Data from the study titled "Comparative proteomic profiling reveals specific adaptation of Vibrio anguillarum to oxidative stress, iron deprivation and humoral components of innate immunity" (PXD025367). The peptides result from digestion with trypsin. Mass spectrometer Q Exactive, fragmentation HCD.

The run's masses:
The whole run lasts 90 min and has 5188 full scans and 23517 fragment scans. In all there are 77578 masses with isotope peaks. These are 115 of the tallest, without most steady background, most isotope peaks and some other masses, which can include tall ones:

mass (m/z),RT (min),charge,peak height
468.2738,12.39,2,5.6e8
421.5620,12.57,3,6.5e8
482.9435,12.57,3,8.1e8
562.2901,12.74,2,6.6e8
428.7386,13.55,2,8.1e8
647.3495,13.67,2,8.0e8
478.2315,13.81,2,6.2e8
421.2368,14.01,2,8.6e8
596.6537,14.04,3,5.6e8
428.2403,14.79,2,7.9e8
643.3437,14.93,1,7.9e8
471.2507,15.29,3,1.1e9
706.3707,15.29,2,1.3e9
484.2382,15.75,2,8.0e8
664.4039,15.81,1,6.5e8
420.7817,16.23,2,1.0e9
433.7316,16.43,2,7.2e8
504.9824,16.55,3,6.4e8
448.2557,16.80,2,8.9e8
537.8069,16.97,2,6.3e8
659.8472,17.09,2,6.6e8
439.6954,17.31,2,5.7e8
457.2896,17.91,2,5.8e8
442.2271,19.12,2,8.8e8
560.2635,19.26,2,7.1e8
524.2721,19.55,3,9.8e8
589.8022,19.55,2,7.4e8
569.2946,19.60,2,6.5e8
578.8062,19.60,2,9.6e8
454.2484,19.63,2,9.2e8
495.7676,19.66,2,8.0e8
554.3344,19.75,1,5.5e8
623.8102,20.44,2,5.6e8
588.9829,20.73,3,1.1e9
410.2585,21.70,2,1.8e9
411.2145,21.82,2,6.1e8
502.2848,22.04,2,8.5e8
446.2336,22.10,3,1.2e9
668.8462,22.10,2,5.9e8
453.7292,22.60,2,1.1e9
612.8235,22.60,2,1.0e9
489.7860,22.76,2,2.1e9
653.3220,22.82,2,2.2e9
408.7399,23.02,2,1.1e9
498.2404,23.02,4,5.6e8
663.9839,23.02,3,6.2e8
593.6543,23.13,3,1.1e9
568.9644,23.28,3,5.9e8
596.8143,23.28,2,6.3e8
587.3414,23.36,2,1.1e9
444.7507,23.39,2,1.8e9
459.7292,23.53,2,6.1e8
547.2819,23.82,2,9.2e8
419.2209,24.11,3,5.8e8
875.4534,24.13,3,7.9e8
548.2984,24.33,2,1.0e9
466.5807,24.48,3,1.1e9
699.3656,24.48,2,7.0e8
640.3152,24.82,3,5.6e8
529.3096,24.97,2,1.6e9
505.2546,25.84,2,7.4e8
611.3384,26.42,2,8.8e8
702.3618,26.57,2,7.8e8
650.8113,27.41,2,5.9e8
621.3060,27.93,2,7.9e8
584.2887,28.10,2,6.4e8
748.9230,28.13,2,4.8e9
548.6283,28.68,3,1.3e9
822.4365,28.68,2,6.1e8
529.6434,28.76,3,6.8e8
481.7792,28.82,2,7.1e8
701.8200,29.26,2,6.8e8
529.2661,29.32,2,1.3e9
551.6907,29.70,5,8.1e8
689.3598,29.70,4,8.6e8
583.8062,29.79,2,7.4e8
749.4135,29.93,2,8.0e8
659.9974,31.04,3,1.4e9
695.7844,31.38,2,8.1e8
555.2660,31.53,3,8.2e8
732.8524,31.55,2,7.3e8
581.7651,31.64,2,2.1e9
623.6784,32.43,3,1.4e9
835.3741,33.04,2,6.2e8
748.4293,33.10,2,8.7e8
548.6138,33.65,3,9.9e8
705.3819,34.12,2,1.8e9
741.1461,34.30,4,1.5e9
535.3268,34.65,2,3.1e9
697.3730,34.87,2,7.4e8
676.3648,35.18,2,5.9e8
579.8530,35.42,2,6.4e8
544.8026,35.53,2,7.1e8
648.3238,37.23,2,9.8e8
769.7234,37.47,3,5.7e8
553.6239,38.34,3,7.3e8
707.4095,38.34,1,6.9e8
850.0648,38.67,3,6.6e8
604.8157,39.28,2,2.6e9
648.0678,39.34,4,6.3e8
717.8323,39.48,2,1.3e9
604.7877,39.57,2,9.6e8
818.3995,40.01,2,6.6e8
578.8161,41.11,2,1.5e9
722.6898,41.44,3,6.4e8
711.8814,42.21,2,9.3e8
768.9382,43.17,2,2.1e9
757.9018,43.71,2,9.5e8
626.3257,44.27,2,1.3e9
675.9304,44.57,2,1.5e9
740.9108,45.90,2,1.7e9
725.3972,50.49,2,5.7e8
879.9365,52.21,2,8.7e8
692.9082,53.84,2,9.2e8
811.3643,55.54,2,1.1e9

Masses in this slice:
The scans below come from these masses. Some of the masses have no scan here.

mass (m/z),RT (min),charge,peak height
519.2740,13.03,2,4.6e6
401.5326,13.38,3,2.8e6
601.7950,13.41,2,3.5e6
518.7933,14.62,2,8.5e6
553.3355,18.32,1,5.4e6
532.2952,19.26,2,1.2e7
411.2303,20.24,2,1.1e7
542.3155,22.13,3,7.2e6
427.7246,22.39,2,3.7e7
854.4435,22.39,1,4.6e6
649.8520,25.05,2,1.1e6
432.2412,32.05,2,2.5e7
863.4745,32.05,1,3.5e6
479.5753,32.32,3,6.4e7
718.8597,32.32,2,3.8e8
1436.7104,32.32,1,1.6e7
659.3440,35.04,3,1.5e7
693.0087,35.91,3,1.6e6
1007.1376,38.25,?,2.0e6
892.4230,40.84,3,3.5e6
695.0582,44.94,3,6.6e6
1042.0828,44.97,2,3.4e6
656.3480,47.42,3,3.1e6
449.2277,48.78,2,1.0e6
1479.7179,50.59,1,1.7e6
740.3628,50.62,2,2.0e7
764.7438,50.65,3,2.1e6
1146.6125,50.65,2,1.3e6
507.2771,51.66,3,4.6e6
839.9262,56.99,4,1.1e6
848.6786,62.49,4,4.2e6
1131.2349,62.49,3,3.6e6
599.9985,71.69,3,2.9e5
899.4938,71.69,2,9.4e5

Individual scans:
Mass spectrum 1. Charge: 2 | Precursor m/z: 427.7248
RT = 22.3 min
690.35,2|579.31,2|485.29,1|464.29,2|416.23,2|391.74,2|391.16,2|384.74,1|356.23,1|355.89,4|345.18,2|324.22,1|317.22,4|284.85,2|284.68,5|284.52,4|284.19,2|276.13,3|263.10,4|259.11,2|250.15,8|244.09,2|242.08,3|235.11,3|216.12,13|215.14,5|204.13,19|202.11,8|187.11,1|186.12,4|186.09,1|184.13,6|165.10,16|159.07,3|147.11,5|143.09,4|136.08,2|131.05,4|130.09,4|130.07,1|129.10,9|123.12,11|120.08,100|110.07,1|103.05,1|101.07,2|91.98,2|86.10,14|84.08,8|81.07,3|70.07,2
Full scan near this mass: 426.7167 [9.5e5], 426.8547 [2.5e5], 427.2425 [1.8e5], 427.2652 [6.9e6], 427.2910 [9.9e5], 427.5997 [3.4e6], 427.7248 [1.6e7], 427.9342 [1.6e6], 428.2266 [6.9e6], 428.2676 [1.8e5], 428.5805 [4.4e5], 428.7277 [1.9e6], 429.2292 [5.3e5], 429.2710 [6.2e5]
Explained peaks:
ion	m/z
y1 +K	147.11
y2 +G	204.13
y3 +L	317.22
y4 +F	464.29
y5 +D	579.31
b2 +FQ	276.13
b3 +D	391.16
y1-H2O	129.10
y1-NH3	130.09
y2-H2O	186.12
y2-NH3	187.11
y6-NH3	690.35
y6-H2O++	345.18
b2-NH3	259.11
internal-DF-CO	235.11
internal-QD	244.09
internal-DF	263.10
imm(K-NH3)	84.08
imm(L/I)	86.10
imm(Q)	101.07
imm(F)	120.08
Assignment: FQDFLGK, probability 95%

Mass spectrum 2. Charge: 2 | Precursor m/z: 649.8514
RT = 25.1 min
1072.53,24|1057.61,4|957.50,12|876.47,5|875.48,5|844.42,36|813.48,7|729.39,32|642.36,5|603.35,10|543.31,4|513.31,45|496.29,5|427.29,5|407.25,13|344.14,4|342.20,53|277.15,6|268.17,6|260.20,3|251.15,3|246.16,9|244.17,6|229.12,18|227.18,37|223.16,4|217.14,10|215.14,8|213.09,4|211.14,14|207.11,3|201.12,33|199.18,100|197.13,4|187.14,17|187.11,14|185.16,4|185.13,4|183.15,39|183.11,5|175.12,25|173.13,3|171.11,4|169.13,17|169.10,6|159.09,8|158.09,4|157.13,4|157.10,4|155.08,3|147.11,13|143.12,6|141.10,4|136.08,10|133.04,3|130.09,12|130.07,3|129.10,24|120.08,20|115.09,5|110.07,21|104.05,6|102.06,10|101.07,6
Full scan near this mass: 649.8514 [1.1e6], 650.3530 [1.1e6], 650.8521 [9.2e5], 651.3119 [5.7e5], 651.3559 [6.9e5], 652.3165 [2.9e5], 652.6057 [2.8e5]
Explained peaks:
ion	m/z
y1 +R	175.12
y2 +A	246.16
y5 +PAV	513.31
y6 +E	642.36
y7 +S	729.39
y8 +D	844.42
y9 +I	957.50
y10 +D	1072.53
b2 +LL	227.18
b3 +D	342.20
y1-NH3	158.09
y5-NH3	496.29
a2	199.18
internal-PA-CO	141.10
internal-AV-CO	143.12
internal-PA	169.10
internal-AV	171.11
internal-LD-CO	201.12
internal-LD	229.12
internal-PAV	268.17
internal-DID	344.14
imm(E)	102.06
Assignment: LLDIDSEPAVAR, probability 99%

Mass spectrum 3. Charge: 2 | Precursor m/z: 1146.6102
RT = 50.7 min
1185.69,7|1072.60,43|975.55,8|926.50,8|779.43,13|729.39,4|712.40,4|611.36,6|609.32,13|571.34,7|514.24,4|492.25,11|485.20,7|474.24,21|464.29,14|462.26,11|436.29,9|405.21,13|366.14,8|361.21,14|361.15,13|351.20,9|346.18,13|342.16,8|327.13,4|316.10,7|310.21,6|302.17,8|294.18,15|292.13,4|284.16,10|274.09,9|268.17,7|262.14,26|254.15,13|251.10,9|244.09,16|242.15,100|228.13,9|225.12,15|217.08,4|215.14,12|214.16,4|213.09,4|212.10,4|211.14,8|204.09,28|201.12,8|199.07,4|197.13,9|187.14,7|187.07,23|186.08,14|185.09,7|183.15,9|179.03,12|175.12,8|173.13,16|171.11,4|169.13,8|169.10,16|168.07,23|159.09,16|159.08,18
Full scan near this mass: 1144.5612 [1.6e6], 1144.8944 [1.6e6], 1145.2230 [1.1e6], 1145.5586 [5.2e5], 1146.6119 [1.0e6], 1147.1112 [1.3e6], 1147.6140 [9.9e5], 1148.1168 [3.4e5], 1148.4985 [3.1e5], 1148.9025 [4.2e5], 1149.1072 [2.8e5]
Explained peaks:
ion	m/z
y2 +DK	262.14
y3 +V	361.21
y4 +T	462.26
y5 +F	609.32
y7 +GI	779.43
y9 +PV	975.55
y10 +P	1072.60
y11 +L	1185.69
b2 +IQ	242.15
b3 +Y	405.21
b4 +S	492.25
b2-NH3	225.12
b4-H2O	474.24
a2	214.16
internal-GAD	244.09
internal-PVG	254.15
internal-SIT-H2O	284.16
internal-PPV	294.18
internal-SIT	302.17
internal-PPVG	351.20
internal-PPVGI	464.29
internal-PPVGIF	611.36
Assignment: IQYSITGTGADLPPVGIFTVDK, probability 60%; or IQYSITGTGADLPPVGLFTVDK, probability 40%

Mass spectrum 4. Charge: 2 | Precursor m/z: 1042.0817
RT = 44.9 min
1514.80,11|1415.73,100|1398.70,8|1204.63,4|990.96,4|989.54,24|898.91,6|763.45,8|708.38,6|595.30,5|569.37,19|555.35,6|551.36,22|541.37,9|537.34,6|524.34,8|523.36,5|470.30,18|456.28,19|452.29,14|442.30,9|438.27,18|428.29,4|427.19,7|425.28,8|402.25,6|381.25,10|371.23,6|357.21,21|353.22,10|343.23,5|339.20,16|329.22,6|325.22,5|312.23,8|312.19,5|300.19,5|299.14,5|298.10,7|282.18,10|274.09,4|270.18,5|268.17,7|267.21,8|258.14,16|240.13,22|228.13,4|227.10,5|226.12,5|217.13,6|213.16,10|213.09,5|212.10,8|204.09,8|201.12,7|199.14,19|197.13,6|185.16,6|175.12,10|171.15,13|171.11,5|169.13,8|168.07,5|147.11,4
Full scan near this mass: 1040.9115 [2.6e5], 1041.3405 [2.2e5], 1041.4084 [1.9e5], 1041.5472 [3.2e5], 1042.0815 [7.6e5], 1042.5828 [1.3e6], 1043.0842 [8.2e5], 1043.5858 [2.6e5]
Explained peaks:
ion	m/z
y1 +R	175.12
y3 +NI	402.25
y6 +TFI	763.45
y8 +PE	989.54
y10 +SQ	1204.63
y12 +PN	1415.73
y13 +V	1514.80
b2 +VV	199.14
b3 +L	312.23
b5 +GS	456.28
b6 +L	569.37
y12-NH3	1398.70
b5-H2O	438.27
b6-H2O	551.36
a2	171.15
a5	428.29
a6	541.37
internal-VP-CO	169.13
internal-LG	171.11
internal-VL-CO	185.16
internal-VP	197.13
internal-SL	201.12
internal-PN	212.10
internal-VL	213.16
internal-QP	226.12
internal-PE	227.10
internal-IN	228.13
internal-LGS-H2O	240.13
internal-LGS	258.14
internal-VLG	270.18
internal-SLV-H2O	282.18
internal-PNS	299.14
internal-SLV	300.19
internal-VLGS	357.21
internal-LGSL	371.23
internal-PNSQ	427.19
Assignment: VVLGSLVPNSQPETFINIR, probability 99%

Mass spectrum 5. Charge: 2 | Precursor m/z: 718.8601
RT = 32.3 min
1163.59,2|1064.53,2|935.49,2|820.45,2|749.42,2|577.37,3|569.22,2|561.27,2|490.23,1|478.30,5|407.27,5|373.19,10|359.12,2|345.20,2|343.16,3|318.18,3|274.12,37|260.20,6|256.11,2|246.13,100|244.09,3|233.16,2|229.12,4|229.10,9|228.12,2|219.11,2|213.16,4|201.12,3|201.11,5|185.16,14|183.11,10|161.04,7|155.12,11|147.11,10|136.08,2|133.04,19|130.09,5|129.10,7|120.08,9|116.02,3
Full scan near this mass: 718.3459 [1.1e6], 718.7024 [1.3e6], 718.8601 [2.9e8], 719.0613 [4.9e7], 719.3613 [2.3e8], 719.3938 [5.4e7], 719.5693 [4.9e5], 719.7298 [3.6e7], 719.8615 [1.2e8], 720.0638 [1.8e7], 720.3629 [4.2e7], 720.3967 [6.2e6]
Explained peaks:
ion	m/z
y1 +K	147.11
y2 +I	260.20
y3 +F	407.27
y4 +A	478.30
y5 +V	577.37
y7 +GD	749.42
y8 +A	820.45
y9 +D	935.49
y10 +E	1064.53
y11 +V	1163.59
b2 +C[Carbamidomethyl]L	274.12
b3 +V	373.19
y1-H2O	129.10
y1-NH3	130.09
b2-H2O	256.11
a1	133.04
a2	246.13
a3	345.20
internal-LV-CO	185.16
internal-VE-CO	201.12
internal-LV	213.16
internal-AF	219.11
internal-VE	229.12
internal-DAG	244.09
internal-VAF	318.18
internal-AGDV	343.16
internal-DAGD	359.12
imm(F)	120.08
Assignment: C[Carbamidomethyl]LVEDAGDVAFIK, probability 99%

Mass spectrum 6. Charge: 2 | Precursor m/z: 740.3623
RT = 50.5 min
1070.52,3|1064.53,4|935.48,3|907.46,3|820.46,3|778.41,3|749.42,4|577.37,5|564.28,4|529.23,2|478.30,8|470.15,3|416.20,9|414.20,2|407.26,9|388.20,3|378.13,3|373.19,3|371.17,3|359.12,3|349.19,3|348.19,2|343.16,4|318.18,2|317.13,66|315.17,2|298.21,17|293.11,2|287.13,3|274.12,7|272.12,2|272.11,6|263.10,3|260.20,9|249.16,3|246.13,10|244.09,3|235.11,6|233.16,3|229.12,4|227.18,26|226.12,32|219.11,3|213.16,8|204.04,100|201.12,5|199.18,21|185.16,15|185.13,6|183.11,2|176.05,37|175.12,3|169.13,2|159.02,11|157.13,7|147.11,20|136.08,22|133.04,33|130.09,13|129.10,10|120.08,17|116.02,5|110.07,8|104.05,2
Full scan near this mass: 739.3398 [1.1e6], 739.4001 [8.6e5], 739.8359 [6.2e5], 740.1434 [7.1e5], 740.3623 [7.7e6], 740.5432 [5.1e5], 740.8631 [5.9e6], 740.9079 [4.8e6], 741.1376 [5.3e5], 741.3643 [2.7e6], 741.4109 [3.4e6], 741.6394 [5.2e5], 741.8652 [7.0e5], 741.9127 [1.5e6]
Relative to scan 5, the neutral mass is about 43.00 Da heavier. Recurring here: scan 5's y2, y3, y4, y5, y7, y8, y9 and y10. Shifted by that mass: scan 5's b2 to 317.13, b3 to 416.20.
Explained peaks:
ion	m/z
y1 +K	147.11
y2 +I	260.20
y3 +F	407.26
y4 +A	478.30
y5 +V	577.37
y7 +GD	749.42
y8 +A	820.46
y9 +D	935.48
y10 +E	1064.53
b1 +[Carbamyl]-C[Carbamidomethyl]	204.04
b2 +L	317.13
b3 +V	416.20
y1-H2O	129.10
y1-NH3	130.09
a1	176.05
a3	388.20
internal-LV-CO	185.16
internal-VE-CO	201.12
internal-LV	213.16
internal-AF	219.11
internal-VE	229.12
internal-DAG	244.09
internal-GDV	272.12
internal-VAF	318.18
internal-AGDV	343.16
internal-DAGD	359.12
imm(F)	120.08
imm(C(cam))	133.04
Assignment: [Carbamyl]-C[Carbamidomethyl]LVEDAGDVAFIK, probability 90%

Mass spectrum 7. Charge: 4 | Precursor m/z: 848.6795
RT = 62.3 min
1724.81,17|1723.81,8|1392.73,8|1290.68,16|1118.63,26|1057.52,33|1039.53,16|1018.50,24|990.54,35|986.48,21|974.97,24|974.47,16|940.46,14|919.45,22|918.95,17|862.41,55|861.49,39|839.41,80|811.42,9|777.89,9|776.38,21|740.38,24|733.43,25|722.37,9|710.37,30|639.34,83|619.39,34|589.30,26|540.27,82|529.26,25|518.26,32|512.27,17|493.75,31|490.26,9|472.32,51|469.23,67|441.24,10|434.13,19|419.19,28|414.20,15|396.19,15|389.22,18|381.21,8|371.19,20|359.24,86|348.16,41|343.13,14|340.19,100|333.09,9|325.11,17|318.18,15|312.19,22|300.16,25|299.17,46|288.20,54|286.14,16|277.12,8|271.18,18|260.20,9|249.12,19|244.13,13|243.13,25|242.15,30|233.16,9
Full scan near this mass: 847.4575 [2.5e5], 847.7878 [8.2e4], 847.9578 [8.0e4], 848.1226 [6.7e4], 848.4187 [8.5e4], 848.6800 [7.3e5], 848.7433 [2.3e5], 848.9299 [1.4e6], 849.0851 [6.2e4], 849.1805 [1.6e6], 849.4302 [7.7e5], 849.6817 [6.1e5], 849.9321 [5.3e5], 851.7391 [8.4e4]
Explained peaks:
ion	m/z
y2 +LR	288.20
y3 +A	359.24
y4 +L	472.32
y5 +F	619.39
y6 +N	733.43
y7 +Q	861.49
y8 +E	990.54
y9 +K	1118.63
y11 +GD	1290.68
y13++ +C[Carbamidomethyl]T	776.38
y15 +GD	1723.81
y15++	862.41
y16++ +L	918.95
y18++ +AQ	1018.50
b7	740.38
b10 +VAE	1039.53
y2-NH3	271.18
y17-NH3++	974.47
b7-H2O	722.37
internal-AVA	242.15
internal-LGD	286.14
internal-VAQ	299.17
internal-EAV	300.16
internal-FAV	318.18
internal-GDC[Carbamidomethyl]	333.09
internal-PEI	340.19
internal-AEF	348.16
internal-EAVA	371.19
internal-FAVA	389.22
internal-QLGD	414.20
internal-AEFA	419.19
internal-GDC[Carbamidomethyl]T	434.13
internal-TPEI	441.24
internal-PEIE	469.23
internal-PEIEA	540.27
internal-PEIEAV	639.34
y16++ 13C	919.45
y17-NH3++ 13C	974.97
y15 13C	1724.81
Assignment: VTPEIEAVAEFAVAQLGDC[Carbamidomethyl]TGDKEQNFLALR, probability 99%

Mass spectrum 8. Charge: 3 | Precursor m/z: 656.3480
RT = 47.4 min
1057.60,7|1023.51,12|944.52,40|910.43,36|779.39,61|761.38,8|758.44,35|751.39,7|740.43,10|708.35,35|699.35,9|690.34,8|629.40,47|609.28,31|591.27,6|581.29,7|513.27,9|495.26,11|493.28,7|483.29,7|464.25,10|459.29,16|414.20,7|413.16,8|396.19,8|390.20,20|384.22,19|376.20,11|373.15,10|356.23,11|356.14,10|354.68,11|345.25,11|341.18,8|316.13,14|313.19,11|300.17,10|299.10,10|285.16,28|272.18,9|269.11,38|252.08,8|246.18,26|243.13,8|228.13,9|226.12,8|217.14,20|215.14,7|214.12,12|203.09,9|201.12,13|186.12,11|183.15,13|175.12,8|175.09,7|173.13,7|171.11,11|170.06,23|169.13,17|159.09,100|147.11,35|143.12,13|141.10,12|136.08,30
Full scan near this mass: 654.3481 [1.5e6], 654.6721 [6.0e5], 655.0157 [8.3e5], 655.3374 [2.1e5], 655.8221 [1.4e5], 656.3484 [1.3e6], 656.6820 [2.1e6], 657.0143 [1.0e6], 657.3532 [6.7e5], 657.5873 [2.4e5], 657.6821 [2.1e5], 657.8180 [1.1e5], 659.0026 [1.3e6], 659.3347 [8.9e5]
Explained peaks:
ion	m/z
y1 +K	147.11
y2 +V	246.18
y3 +V	345.25
y3++	173.13
y4 +N	459.29
y6 +GL	629.40
y7 +E	758.44
y8 +W	944.52
y9 +I	1057.60
b2 +MH	269.11
b3 +S	356.14
b4 +G	413.16
b6 +PV	609.28
b7 +V	708.35
b7++	354.68
b8 +A	779.39
b8++	390.20
b9 +M	910.43
b10 +I	1023.51
y7-H2O	740.43
y8-NH3++	464.25
b6-H2O	591.27
b7-H2O	690.34
b8-H2O	761.38
a6	581.29
a8	751.39
internal-VA-CO	143.12
internal-VA	171.11
internal-AM-CO	175.09
internal-NV-CO	186.12
internal-AM	203.09
internal-NV	214.12
internal-LN	228.13
internal-IW-CO	272.18
internal-GLN	285.16
internal-IW	300.17
internal-NVV	313.19
internal-WE	316.13
internal-SGPV	341.18
internal-WEG	373.15
internal-GLNV	384.22
internal-EGLN	414.20
imm(W)	159.09
Assignment: MHSGPVVAMIWEGLNVVK, probability 99%

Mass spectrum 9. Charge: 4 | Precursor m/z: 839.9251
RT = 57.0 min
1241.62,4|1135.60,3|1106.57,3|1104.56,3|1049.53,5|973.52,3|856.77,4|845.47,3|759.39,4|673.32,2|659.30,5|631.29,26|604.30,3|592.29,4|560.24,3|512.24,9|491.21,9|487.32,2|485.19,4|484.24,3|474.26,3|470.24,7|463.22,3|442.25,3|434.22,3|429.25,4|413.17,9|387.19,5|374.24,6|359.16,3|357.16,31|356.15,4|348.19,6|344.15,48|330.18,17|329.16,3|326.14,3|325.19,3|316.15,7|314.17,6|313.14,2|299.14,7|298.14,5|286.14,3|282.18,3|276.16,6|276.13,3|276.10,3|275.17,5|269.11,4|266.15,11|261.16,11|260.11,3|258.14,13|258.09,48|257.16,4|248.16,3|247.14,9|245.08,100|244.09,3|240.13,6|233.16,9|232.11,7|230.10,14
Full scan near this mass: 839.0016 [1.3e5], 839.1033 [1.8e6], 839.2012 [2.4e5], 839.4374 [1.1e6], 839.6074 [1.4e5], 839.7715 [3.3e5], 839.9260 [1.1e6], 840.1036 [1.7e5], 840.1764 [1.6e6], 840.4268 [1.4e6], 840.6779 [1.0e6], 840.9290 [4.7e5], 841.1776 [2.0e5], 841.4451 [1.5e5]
Explained peaks:
ion	m/z
y2 +EK	276.16
y5 +PEE	631.29
y5++	316.15
y6 +K	759.39
y8 +TL	973.52
y9 +M	1104.56
y10 +H	1241.62
y19++	1049.53
b2 +DE	245.08
b3 +V	344.15
b4 +F	491.21
b5 +L	604.30
y2-H2O	258.14
y3-H2O	387.19
b3-H2O	326.14
b6-H2O	673.32
a4	463.22
internal-PC[Carbamidomethyl]-CO	230.10
internal-C[Carbamidomethyl]V-CO	232.11
internal-FL-CO	233.16
internal-VF	247.14
internal-PC[Carbamidomethyl]	258.09
internal-C[Carbamidomethyl]V	260.11
internal-FL	261.16
internal-HM	269.11
internal-FLS-H2O	330.18
internal-FLS	348.19
internal-PEE	356.15
internal-VPC[Carbamidomethyl]	357.16
internal-PC[Carbamidomethyl]VL	470.24
internal-KPEE	484.24
internal-PEEE	485.19
Assignment: DEVFLSVPC[Carbamidomethyl]VLGNSGLTDVIHMTLKPEEEK, probability 90%

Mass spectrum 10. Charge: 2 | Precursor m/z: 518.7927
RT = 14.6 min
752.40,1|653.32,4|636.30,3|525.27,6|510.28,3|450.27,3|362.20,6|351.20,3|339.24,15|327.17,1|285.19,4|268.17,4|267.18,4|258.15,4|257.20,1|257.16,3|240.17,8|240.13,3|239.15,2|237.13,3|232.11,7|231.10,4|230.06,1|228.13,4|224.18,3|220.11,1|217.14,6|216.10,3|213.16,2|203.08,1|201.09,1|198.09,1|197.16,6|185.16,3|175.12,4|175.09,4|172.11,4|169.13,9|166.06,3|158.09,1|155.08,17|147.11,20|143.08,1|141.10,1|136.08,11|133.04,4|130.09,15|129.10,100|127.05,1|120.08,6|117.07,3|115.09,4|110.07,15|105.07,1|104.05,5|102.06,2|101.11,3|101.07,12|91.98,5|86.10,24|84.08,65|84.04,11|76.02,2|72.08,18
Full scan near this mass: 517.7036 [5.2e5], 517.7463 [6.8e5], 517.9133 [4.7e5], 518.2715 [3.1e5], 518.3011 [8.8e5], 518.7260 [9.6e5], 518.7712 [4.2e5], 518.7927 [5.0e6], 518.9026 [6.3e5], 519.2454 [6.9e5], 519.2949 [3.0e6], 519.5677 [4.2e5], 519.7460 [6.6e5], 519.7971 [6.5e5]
Explained peaks:
ion	m/z
y1 +K	147.11
y3 +SQ	362.20
y4 +Y	525.27
y5 +Q	653.32
y5++	327.17
y6 +V	752.40
b1 +[Carbamyl]-K	172.11
b2 +L	285.19
y1-H2O	129.10
y1-NH3	130.09
y2-H2O	257.16
y2-NH3	258.15
y5-NH3	636.30
b2-H2O	267.18
b2-NH3	268.17
a2	257.20
prec-NH3++	510.28
imm(V)	72.08
imm(Q-NH3)	84.04
imm(K-NH3)	84.08
imm(L/I)	86.10
imm(Q)	101.07
imm(K)	101.11
imm(Y)	136.08
Assignment: [Carbamyl]-KLVQYSQK, probability 90%

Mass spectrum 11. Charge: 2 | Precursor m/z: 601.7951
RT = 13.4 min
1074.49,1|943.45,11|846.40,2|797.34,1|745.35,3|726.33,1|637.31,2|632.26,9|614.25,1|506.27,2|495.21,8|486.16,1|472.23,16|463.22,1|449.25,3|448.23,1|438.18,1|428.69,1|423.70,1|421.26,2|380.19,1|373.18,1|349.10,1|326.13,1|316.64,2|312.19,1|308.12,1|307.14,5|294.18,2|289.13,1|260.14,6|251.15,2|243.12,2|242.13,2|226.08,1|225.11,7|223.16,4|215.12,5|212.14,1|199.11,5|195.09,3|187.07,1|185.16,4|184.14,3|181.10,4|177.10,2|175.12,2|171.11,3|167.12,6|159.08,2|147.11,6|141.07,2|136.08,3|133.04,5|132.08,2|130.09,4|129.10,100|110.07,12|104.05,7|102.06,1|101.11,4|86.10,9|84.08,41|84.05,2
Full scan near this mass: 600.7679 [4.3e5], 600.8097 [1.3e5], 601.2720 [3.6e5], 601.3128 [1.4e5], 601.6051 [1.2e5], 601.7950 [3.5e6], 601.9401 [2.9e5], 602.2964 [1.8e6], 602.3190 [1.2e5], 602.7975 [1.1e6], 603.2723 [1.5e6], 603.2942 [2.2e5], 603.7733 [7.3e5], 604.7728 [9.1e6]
Explained peaks:
ion	m/z
y1 +K	147.11
y2 +C[Carbamidomethyl]	307.14
y3 +M	438.18
y4 +G	495.21
y5 +H	632.26
y5++	316.64
y6 +I	745.35
y6++	373.18
y7 +T	846.40
y7++	423.70
y8 +P	943.45
y8++	472.23
y9 +M	1074.49
b2 +KM	260.14
y1-H2O	129.10
y1-NH3	130.09
y2-H2O	289.13
y8-H2O++	463.22
b2-H2O	242.13
b2-NH3	243.12
a1	101.11
internal-PTI-H2O	294.18
internal-PTI	312.19
internal-HGM	326.13
internal-GMC[Carbamidomethyl]	349.10
internal-PTIH	449.25
internal-HGMC[Carbamidomethyl]	486.16
internal-PTIHG	506.27
internal-PTIHGM	637.31
imm(K-NH3)	84.08
imm(L/I)	86.10
imm(M)	104.05
imm(H)	110.07
imm(C(cam))	133.04
Assignment: KMPTIHGMC[Carbamidomethyl]K, probability 99%

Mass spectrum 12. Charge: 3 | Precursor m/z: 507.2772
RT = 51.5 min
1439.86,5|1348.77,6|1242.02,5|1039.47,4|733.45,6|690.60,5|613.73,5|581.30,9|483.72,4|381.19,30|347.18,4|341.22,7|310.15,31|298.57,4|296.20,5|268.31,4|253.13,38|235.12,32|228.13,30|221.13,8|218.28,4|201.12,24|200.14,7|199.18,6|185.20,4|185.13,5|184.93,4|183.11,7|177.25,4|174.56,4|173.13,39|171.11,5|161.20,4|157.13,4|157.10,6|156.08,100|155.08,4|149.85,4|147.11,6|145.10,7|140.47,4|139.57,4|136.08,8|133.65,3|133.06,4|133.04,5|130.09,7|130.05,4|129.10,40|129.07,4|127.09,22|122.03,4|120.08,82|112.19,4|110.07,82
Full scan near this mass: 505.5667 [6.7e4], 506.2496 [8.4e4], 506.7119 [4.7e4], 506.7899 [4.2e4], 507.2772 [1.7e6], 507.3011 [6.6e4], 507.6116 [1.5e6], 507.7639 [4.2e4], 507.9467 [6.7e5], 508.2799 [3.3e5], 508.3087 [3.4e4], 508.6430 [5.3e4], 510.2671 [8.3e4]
Explained peaks:
ion	m/z
y1 +H	156.08
y2 +P	253.13
y3 +G	310.15
y4 +A	381.19
y6 +SL	581.30
b2 +IN	228.13
b3 +I	341.22
y2-H2O	235.12
a2	200.14
internal-GP-CO	127.09
internal-AG	129.07
internal-GP	155.08
internal-LA-CO	157.13
internal-LS-CO	173.13
internal-LS-H2O	183.11
internal-LA	185.13
internal-LS	201.12
imm(H)	110.07
Assignment: INIQDEILSLAGPH, probability 99%

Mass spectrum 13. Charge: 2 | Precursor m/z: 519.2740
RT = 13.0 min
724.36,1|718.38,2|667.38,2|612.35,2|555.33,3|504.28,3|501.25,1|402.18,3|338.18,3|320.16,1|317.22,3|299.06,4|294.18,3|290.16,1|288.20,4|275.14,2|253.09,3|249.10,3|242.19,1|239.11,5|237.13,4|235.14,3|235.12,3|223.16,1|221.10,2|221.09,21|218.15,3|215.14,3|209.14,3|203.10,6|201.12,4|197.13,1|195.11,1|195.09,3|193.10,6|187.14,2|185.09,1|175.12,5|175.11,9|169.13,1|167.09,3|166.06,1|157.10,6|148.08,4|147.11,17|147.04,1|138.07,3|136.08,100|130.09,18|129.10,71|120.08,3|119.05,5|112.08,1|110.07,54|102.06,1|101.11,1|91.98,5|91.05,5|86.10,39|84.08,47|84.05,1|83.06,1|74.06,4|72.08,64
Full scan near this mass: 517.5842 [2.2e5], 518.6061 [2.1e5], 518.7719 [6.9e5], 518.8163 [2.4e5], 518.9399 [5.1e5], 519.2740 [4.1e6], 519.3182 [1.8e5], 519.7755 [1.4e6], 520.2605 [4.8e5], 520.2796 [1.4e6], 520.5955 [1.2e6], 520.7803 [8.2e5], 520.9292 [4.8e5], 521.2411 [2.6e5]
Explained peaks:
ion	m/z
y1 +K	147.11
y2 +A	218.15
y3 +V	317.22
y5 +TH	555.33
y6 +Y	718.38
b2 +YG	221.09
b3 +V	320.16
y1-H2O	129.10
y1-NH3	130.09
y2-NH3	201.12
a2	193.10
internal-GV	157.10
internal-HV-CO	209.14
internal-TH-H2O	221.10
internal-HV	237.13
internal-TH	239.11
internal-THV	338.18
internal-YTH	402.18
internal-VYTH	501.25
imm(V)	72.08
imm(T)	74.06
imm(K-NH3)	84.08
imm(K)	101.11
imm(H)	110.07
imm(Y)	136.08
Assignment: YGVYTHVAK, probability 98%

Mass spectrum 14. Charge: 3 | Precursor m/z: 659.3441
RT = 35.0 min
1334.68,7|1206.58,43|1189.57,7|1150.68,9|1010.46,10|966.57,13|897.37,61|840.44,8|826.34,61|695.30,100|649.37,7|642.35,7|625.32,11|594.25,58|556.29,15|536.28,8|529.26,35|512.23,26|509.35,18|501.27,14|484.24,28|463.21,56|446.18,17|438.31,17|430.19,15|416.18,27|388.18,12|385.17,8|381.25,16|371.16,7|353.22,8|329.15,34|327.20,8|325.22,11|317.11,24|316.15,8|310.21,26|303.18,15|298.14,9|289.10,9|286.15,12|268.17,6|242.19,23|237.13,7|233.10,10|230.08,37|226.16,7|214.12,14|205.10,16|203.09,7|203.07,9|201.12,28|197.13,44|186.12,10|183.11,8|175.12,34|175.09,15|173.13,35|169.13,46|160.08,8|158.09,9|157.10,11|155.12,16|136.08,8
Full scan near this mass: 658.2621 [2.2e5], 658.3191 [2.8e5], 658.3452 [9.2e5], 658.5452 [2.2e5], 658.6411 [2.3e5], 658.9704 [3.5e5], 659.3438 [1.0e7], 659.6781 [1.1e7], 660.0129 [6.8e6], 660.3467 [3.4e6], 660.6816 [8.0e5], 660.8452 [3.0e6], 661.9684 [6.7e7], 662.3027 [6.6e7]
Explained peaks:
ion	m/z
y1 +R	175.12
y2 +Q	303.18
y3 +C[Carbamidomethyl]	463.21
y4 +M	594.25
y5 +T	695.30
y6 +M	826.34
y7 +A	897.37
y8 +I	1010.46
y10 +PV	1206.58
y11 +K	1334.68
b2 +LS	201.12
b3 +D	316.15
b4 +N	430.19
b5 +V	529.26
b6 +L	642.35
b9 +KPV	966.57
b11 +IA	1150.68
y1-NH3	158.09
y2-NH3	286.15
y3-NH3	446.18
b2-H2O	183.11
b3-H2O	298.14
b5-NH3	512.23
b6-NH3	625.32
a2	173.13
a5	501.27
internal-PV-CO	169.13
internal-AM-CO	175.09
internal-NV-CO	186.12
internal-PV	197.13
internal-SD	203.07
internal-AM	203.09
internal-MT-CO	205.10
internal-NV	214.12
internal-KP	226.16
internal-DN	230.08
internal-MT	233.10
internal-LK	242.19
internal-C[Carbamidomethyl]Q	289.10
internal-PVI	310.21
internal-SDN	317.11
internal-KPV	325.22
internal-NVL	327.20
internal-DNV	329.15
internal-PVIA	381.25
internal-SDNV	416.18
internal-VLKP	438.31
Assignment: LSDNVLKPVIAMTMC[Carbamidomethyl]QR, probability 99%
Likely co-fragmented peptide: VHLDAITSDDAGNIYAFR, charge 3, m/z 659.99; its peaks: b2 237.13, b5 536.28, y4 556.29, b6 649.37, y7 840.44

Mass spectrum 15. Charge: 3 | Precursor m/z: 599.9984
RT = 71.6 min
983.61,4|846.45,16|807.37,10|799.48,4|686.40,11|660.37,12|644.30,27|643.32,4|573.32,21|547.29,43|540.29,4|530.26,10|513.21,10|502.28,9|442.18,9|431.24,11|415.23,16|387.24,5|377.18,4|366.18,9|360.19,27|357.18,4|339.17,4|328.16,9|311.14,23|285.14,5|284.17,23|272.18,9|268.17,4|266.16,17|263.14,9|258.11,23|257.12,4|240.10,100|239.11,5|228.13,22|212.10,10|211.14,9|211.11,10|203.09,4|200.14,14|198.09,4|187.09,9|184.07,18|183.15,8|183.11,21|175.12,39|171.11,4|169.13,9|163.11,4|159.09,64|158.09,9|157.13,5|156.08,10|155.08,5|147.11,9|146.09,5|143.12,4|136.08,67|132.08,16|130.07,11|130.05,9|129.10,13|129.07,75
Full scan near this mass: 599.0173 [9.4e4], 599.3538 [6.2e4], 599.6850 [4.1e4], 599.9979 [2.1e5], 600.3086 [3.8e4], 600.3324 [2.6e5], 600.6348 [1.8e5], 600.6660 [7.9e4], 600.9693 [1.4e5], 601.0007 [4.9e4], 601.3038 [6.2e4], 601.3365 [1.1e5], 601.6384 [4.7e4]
Explained peaks:
ion	m/z
y1 +K	147.11
y2 +H	284.17
y3 +F	431.24
y4 +A	502.28
y5 +A	573.32
y6 +I	686.40
y7 +L	799.48
y9 +AL	983.61
b1 +[Acetyl]-S	130.05
b2 +Q	258.11
b3 +V	357.18
y1-H2O	129.10
y2-H2O	266.16
b2-H2O	240.10
b3-H2O	339.17
internal-QQA	328.16
Assignment: [Acetyl]-SQVQQAMALLIAAFHK, probability 99%

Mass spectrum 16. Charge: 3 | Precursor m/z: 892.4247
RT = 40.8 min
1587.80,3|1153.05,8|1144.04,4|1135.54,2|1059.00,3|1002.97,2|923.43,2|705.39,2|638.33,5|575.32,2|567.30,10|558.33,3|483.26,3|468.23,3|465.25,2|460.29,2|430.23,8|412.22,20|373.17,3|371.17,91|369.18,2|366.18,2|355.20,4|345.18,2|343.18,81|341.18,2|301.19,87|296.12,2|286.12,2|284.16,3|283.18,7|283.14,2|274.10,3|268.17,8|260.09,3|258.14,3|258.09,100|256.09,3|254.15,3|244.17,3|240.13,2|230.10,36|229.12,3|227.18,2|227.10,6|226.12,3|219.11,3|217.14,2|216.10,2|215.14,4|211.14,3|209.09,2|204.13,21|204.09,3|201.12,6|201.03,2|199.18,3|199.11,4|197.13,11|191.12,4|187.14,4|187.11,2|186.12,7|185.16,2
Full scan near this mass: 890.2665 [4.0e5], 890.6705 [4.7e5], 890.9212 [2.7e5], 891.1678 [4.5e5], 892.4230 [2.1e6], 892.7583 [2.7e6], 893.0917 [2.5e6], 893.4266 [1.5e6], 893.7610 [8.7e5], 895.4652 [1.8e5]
Explained peaks: -
Assignment: unknown

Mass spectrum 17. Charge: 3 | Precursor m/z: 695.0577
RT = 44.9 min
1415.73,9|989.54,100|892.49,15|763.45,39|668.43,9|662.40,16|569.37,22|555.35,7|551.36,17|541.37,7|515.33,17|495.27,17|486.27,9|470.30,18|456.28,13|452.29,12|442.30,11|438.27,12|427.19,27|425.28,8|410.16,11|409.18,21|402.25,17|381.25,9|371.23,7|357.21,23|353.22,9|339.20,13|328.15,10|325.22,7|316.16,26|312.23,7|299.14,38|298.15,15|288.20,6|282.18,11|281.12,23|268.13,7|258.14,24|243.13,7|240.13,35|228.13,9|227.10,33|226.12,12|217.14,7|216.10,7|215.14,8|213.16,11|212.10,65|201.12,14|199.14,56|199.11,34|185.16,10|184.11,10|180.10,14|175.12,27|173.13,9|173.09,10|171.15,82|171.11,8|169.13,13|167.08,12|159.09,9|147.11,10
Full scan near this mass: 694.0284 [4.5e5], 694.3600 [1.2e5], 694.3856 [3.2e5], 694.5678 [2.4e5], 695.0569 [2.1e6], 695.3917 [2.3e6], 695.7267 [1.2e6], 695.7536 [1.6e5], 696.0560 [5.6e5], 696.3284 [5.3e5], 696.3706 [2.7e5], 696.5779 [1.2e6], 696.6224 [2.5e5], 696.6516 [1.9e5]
Same neutral mass as scan 4, in a different charge state and at about the same time. The peaks in common include that scan's b3, b5, b6, y1, y3, y6, y8 and y12.
Explained peaks:
ion	m/z
y1 +R	175.12
y2 +I	288.20
y3 +N	402.25
y4 +I	515.33
y5 +F	662.40
y6 +T	763.45
y7 +E	892.49
y8 +P	989.54
y8++	495.27
y12	1415.73
b2 +VV	199.14
b3 +L	312.23
b5 +GS	456.28
b6 +L	569.37
b7 +V	668.43
y8-H2O++	486.27
b5-H2O	438.27
b6-H2O	551.36
a2	171.15
a6	541.37
internal-LG	171.11
internal-SL-CO	173.13
internal-PN-CO	184.11
internal-VL-CO	185.16
internal-PE-CO	199.11
internal-SL	201.12
internal-PN	212.10
internal-VL	213.16
internal-SQ	216.10
internal-QP	226.12
internal-PE	227.10
internal-IN	228.13
internal-LGS-H2O	240.13
internal-LGS	258.14
internal-PNS-H2O	281.12
internal-PNS	299.14
internal-PET	328.15
internal-VLGS	357.21
internal-LGSL	371.23
internal-PNSQ	427.19
Assignment: VVLGSLVPNSQPETFINIR, probability 99%

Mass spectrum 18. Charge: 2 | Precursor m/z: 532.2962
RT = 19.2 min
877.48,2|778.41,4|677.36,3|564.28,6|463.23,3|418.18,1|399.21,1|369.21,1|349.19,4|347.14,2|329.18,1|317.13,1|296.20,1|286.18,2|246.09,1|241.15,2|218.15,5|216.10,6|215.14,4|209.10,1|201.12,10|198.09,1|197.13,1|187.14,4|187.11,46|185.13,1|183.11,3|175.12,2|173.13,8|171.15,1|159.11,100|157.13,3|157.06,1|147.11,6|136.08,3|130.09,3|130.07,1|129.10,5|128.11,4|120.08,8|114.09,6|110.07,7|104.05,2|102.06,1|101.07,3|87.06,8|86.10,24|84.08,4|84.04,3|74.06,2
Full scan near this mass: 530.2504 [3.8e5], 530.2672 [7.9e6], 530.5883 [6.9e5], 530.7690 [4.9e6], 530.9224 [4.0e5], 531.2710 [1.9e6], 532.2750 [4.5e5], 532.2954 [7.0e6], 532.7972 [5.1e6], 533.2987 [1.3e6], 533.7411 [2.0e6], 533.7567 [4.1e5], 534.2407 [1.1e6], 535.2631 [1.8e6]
Explained peaks:
ion	m/z
y1 +K	147.11
y2 +A	218.15
y3 +M	349.19
y4 +N	463.23
y5 +T	564.28
y6 +I	677.36
y7 +T	778.41
y8 +V	877.48
b2 +SV	187.11
b3 +V	286.18
y1-H2O	129.10
y1-NH3	130.09
y2-NH3	201.12
b4-H2O	369.21
a2	159.11
internal-TI-CO	187.14
internal-TI-H2O	197.13
internal-TN-H2O	198.09
internal-TI	215.14
internal-TN	216.10
internal-NM	246.09
internal-NMA	317.13
internal-ITN	329.18
internal-TNM	347.14
internal-TNMA	418.18
imm(T)	74.06
imm(K-NH3)	84.08
imm(L/I)	86.10
imm(N)	87.06
imm(M)	104.05
Assignment: SVVTITNMAK, probability 99%

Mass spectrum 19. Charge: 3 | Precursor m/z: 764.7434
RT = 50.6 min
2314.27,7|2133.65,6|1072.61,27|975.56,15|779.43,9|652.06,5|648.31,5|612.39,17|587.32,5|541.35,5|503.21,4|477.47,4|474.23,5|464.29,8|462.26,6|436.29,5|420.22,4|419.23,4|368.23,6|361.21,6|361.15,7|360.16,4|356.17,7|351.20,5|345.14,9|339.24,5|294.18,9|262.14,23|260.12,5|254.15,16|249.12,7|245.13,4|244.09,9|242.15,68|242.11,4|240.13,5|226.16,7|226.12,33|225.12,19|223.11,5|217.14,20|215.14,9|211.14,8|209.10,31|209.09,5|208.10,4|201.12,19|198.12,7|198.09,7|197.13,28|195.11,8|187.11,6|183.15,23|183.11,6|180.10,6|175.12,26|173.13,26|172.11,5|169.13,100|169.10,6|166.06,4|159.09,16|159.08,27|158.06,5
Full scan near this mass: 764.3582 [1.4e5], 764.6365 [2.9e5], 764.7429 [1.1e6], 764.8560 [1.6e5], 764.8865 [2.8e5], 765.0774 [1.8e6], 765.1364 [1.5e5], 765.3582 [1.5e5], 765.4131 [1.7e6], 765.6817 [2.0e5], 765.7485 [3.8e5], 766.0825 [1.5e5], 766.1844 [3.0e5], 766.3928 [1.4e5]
Explained peaks:
ion	m/z
y2 +DK	262.14
y3 +V	361.21
y4 +T	462.26
y7 +GIF	779.43
y9 +PV	975.56
y10 +P	1072.61
b2 +IQ	242.15
b2-NH3	225.12
b4-H2O	474.23
b5-H2O	587.32
internal-TGT-H2O	242.11
internal-GAD	244.09
internal-PVG	254.15
internal-TGT	260.12
internal-PPV	294.18
internal-TGAD	345.14
internal-PPVG	351.20
internal-GIFT	419.23
internal-PPVGI	464.29
Assignment: IQYSITGTGADLPPVGIFTVDK, probability 55%; or IQYSITGTGADLPPVGLFTVDK, probability 35%

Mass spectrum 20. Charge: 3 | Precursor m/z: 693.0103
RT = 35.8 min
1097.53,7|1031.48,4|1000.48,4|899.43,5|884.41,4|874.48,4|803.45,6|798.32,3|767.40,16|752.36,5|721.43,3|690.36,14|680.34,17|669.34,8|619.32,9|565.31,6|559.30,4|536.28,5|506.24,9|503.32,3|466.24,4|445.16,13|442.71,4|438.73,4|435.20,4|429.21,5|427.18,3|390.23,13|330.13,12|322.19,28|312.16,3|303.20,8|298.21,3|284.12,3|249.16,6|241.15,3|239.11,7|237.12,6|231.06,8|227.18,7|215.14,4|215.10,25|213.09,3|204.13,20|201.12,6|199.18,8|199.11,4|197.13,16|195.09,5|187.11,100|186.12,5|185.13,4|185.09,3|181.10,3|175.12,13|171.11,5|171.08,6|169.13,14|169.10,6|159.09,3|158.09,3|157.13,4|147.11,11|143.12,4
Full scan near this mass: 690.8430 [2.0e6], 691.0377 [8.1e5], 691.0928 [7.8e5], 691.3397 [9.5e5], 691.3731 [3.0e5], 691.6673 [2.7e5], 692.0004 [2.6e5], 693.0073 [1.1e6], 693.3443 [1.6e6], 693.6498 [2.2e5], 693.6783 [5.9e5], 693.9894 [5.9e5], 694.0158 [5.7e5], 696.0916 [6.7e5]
Explained peaks:
ion	m/z
y1 +K	147.11
y2 +G	204.13
y3 +V	303.20
y4 +S	390.23
y5 +I	503.32
y7 +AF	721.43
y10++ +HC[Carbamidomethyl]V	559.30
y12++ +YG	669.34
y14++ +PV	767.40
b2 +DV	215.10
b3 +D	330.13
b4 +D	445.16
y2-H2O	186.12
a2	187.11
internal-VA-CO	143.12
internal-VP-CO	169.13
internal-VA	171.11
internal-GH	195.09
internal-VP	197.13
internal-IS	201.12
internal-DD	231.06
internal-DVP	312.16
internal-DDVP	427.18
Assignment: DVDDVPVYGHC[Carbamidomethyl]VAFISVGK, probability 99%

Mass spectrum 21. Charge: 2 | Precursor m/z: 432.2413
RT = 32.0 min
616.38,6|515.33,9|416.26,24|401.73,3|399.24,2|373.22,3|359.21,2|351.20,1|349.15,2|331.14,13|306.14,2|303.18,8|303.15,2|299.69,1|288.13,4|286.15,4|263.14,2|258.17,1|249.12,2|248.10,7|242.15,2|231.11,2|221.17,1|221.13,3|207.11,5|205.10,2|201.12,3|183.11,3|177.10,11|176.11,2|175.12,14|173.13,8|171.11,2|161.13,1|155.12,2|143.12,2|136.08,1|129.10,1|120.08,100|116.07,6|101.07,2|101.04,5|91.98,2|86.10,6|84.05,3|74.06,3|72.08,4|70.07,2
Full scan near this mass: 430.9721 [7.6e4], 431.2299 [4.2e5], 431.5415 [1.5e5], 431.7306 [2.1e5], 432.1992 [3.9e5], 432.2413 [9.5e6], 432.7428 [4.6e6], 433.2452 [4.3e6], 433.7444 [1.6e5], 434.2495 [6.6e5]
Explained peaks:
ion	m/z
y1 +R	175.12
y2 +Q	303.18
y3 +L	416.26
y4 +V	515.33
y4++	258.17
y5 +T	616.38
b1 +[Carbamyl]-G	101.04
b2 +F	248.10
b3 +T	349.15
y2-NH3	286.15
y3-NH3	399.24
y5-H2O++	299.69
y6-H2O++	373.22
b3-H2O	331.14
internal-TV-CO	173.13
internal-TV-H2O	183.11
internal-TV	201.12
internal-FT-CO	221.13
internal-FT-H2O	231.11
internal-LQ	242.15
internal-FT	249.12
imm(V)	72.08
imm(T)	74.06
imm(Q-NH3)	84.05
imm(L/I)	86.10
imm(Q)	101.07
imm(F)	120.08
Assignment: [Carbamyl]-GFTVLQR, probability 90%

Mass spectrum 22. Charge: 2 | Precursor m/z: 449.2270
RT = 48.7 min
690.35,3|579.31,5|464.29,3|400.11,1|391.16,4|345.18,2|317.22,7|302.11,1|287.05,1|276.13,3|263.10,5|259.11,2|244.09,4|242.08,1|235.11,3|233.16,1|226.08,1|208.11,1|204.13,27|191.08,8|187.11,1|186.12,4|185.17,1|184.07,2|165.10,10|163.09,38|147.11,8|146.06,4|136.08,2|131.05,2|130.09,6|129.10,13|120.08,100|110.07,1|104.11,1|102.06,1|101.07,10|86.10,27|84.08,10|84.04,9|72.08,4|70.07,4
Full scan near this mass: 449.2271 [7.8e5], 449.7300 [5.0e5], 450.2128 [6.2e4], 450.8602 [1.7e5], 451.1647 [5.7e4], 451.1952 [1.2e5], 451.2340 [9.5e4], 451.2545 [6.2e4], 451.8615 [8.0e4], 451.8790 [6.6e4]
Relative to scan 1, the neutral mass is about 43.00 Da heavier. Recurring here: scan 1's y1, y2, y3, y4 and y5.
Explained peaks:
ion	m/z
y1 +K	147.11
y2 +G	204.13
y3 +L	317.22
y4 +F	464.29
y5 +D	579.31
b1 +[Carbamyl]-F	191.08
y1-H2O	129.10
y1-NH3	130.09
y2-H2O	186.12
y2-NH3	187.11
y6-NH3	690.35
y6-H2O++	345.18
b2-NH3	302.11
a1	163.09
internal-DF-CO	235.11
internal-QD	244.09
internal-DF	263.10
internal-QDF	391.16
imm(Q-NH3)	84.04
imm(K-NH3)	84.08
imm(L/I)	86.10
imm(Q)	101.07
imm(F)	120.08
Assignment: [Carbamyl]-FQDFLGK, probability 90%

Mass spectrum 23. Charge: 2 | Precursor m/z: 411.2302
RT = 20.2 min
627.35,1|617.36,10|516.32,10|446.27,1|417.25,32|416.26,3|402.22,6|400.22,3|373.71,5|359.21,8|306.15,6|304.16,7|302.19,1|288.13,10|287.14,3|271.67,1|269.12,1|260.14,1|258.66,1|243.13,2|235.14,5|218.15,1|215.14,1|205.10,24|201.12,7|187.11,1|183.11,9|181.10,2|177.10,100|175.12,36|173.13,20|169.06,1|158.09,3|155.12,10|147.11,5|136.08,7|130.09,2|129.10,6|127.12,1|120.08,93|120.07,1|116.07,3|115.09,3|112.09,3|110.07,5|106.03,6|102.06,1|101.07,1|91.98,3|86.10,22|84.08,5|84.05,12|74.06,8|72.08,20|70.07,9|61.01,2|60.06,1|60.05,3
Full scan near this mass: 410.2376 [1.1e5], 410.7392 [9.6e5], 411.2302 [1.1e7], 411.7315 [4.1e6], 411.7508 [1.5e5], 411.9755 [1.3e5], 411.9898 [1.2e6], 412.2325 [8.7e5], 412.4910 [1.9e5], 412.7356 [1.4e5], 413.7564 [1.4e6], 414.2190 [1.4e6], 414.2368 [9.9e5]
Explained peaks:
ion	m/z
y1 +R	175.12
y2 +Q[Deamidated]	304.16
y3 +L	417.25
y4 +V	516.32
y4++	258.66
y5 +T	617.36
b2 +GF	205.10
b3 +T	306.15
y1-NH3	158.09
y2-NH3	287.14
y3-NH3	400.22
y6-H2O++	373.71
b3-H2O	288.13
a2	177.10
prec-H2O++	402.22
internal-TV-CO	173.13
internal-TV-H2O	183.11
internal-TV	201.12
internal-LQ[Deamidated]-CO	215.14
internal-LQ[Deamidated]	243.13
imm(V)	72.08
imm(T)	74.06
imm(L/I)	86.10
imm(R-NH3)	112.09
imm(F)	120.08
Assignment: GFTVLQ[Deamidated]R, probability 98%

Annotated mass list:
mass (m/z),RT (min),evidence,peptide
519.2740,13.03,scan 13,YGVYTHVAK
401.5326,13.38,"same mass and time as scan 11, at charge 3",KMPTIHGMC[Carbamidomethyl]K
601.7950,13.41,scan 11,KMPTIHGMC[Carbamidomethyl]K
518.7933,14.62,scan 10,[Carbamyl]-KLVQYSQK
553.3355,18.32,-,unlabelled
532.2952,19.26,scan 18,SVVTITNMAK
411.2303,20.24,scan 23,GFTVLQ[Deamidated]R
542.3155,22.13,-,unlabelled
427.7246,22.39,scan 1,FQDFLGK
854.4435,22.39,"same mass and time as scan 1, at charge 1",FQDFLGK
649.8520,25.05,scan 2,LLDIDSEPAVAR
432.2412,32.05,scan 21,[Carbamyl]-GFTVLQR
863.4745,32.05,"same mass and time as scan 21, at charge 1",[Carbamyl]-GFTVLQR
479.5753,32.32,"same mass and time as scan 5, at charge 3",C[Carbamidomethyl]LVEDAGDVAFIK
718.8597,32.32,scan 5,C[Carbamidomethyl]LVEDAGDVAFIK
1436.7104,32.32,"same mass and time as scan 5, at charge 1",C[Carbamidomethyl]LVEDAGDVAFIK
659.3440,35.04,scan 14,LSDNVLKPVIAMTMC[Carbamidomethyl]QR
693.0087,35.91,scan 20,DVDDVPVYGHC[Carbamidomethyl]VAFISVGK
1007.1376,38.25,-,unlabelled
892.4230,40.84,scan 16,unlabelled
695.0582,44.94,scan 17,VVLGSLVPNSQPETFINIR
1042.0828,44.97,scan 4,VVLGSLVPNSQPETFINIR
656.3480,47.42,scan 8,MHSGPVVAMIWEGLNVVK
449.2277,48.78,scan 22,[Carbamyl]-FQDFLGK
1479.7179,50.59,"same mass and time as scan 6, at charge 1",[Carbamyl]-C[Carbamidomethyl]LVEDAGDVAFIK
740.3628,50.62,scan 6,[Carbamyl]-C[Carbamidomethyl]LVEDAGDVAFIK
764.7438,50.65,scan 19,IQYSITGTGADLPPVGIFTVDK (I or L uncertain)
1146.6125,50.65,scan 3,IQYSITGTGADLPPVGIFTVDK (I or L uncertain)
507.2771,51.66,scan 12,INIQDEILSLAGPH
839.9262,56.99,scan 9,DEVFLSVPC[Carbamidomethyl]VLGNSGLTDVIHMTLKPEEEK
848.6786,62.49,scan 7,VTPEIEAVAEFAVAQLGDC[Carbamidomethyl]TGDKEQNFLALR
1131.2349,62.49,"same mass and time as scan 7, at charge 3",VTPEIEAVAEFAVAQLGDC[Carbamidomethyl]TGDKEQNFLALR
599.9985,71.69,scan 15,[Acetyl]-SQVQQAMALLIAAFHK
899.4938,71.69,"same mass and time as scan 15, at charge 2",[Acetyl]-SQVQQAMALLIAAFHK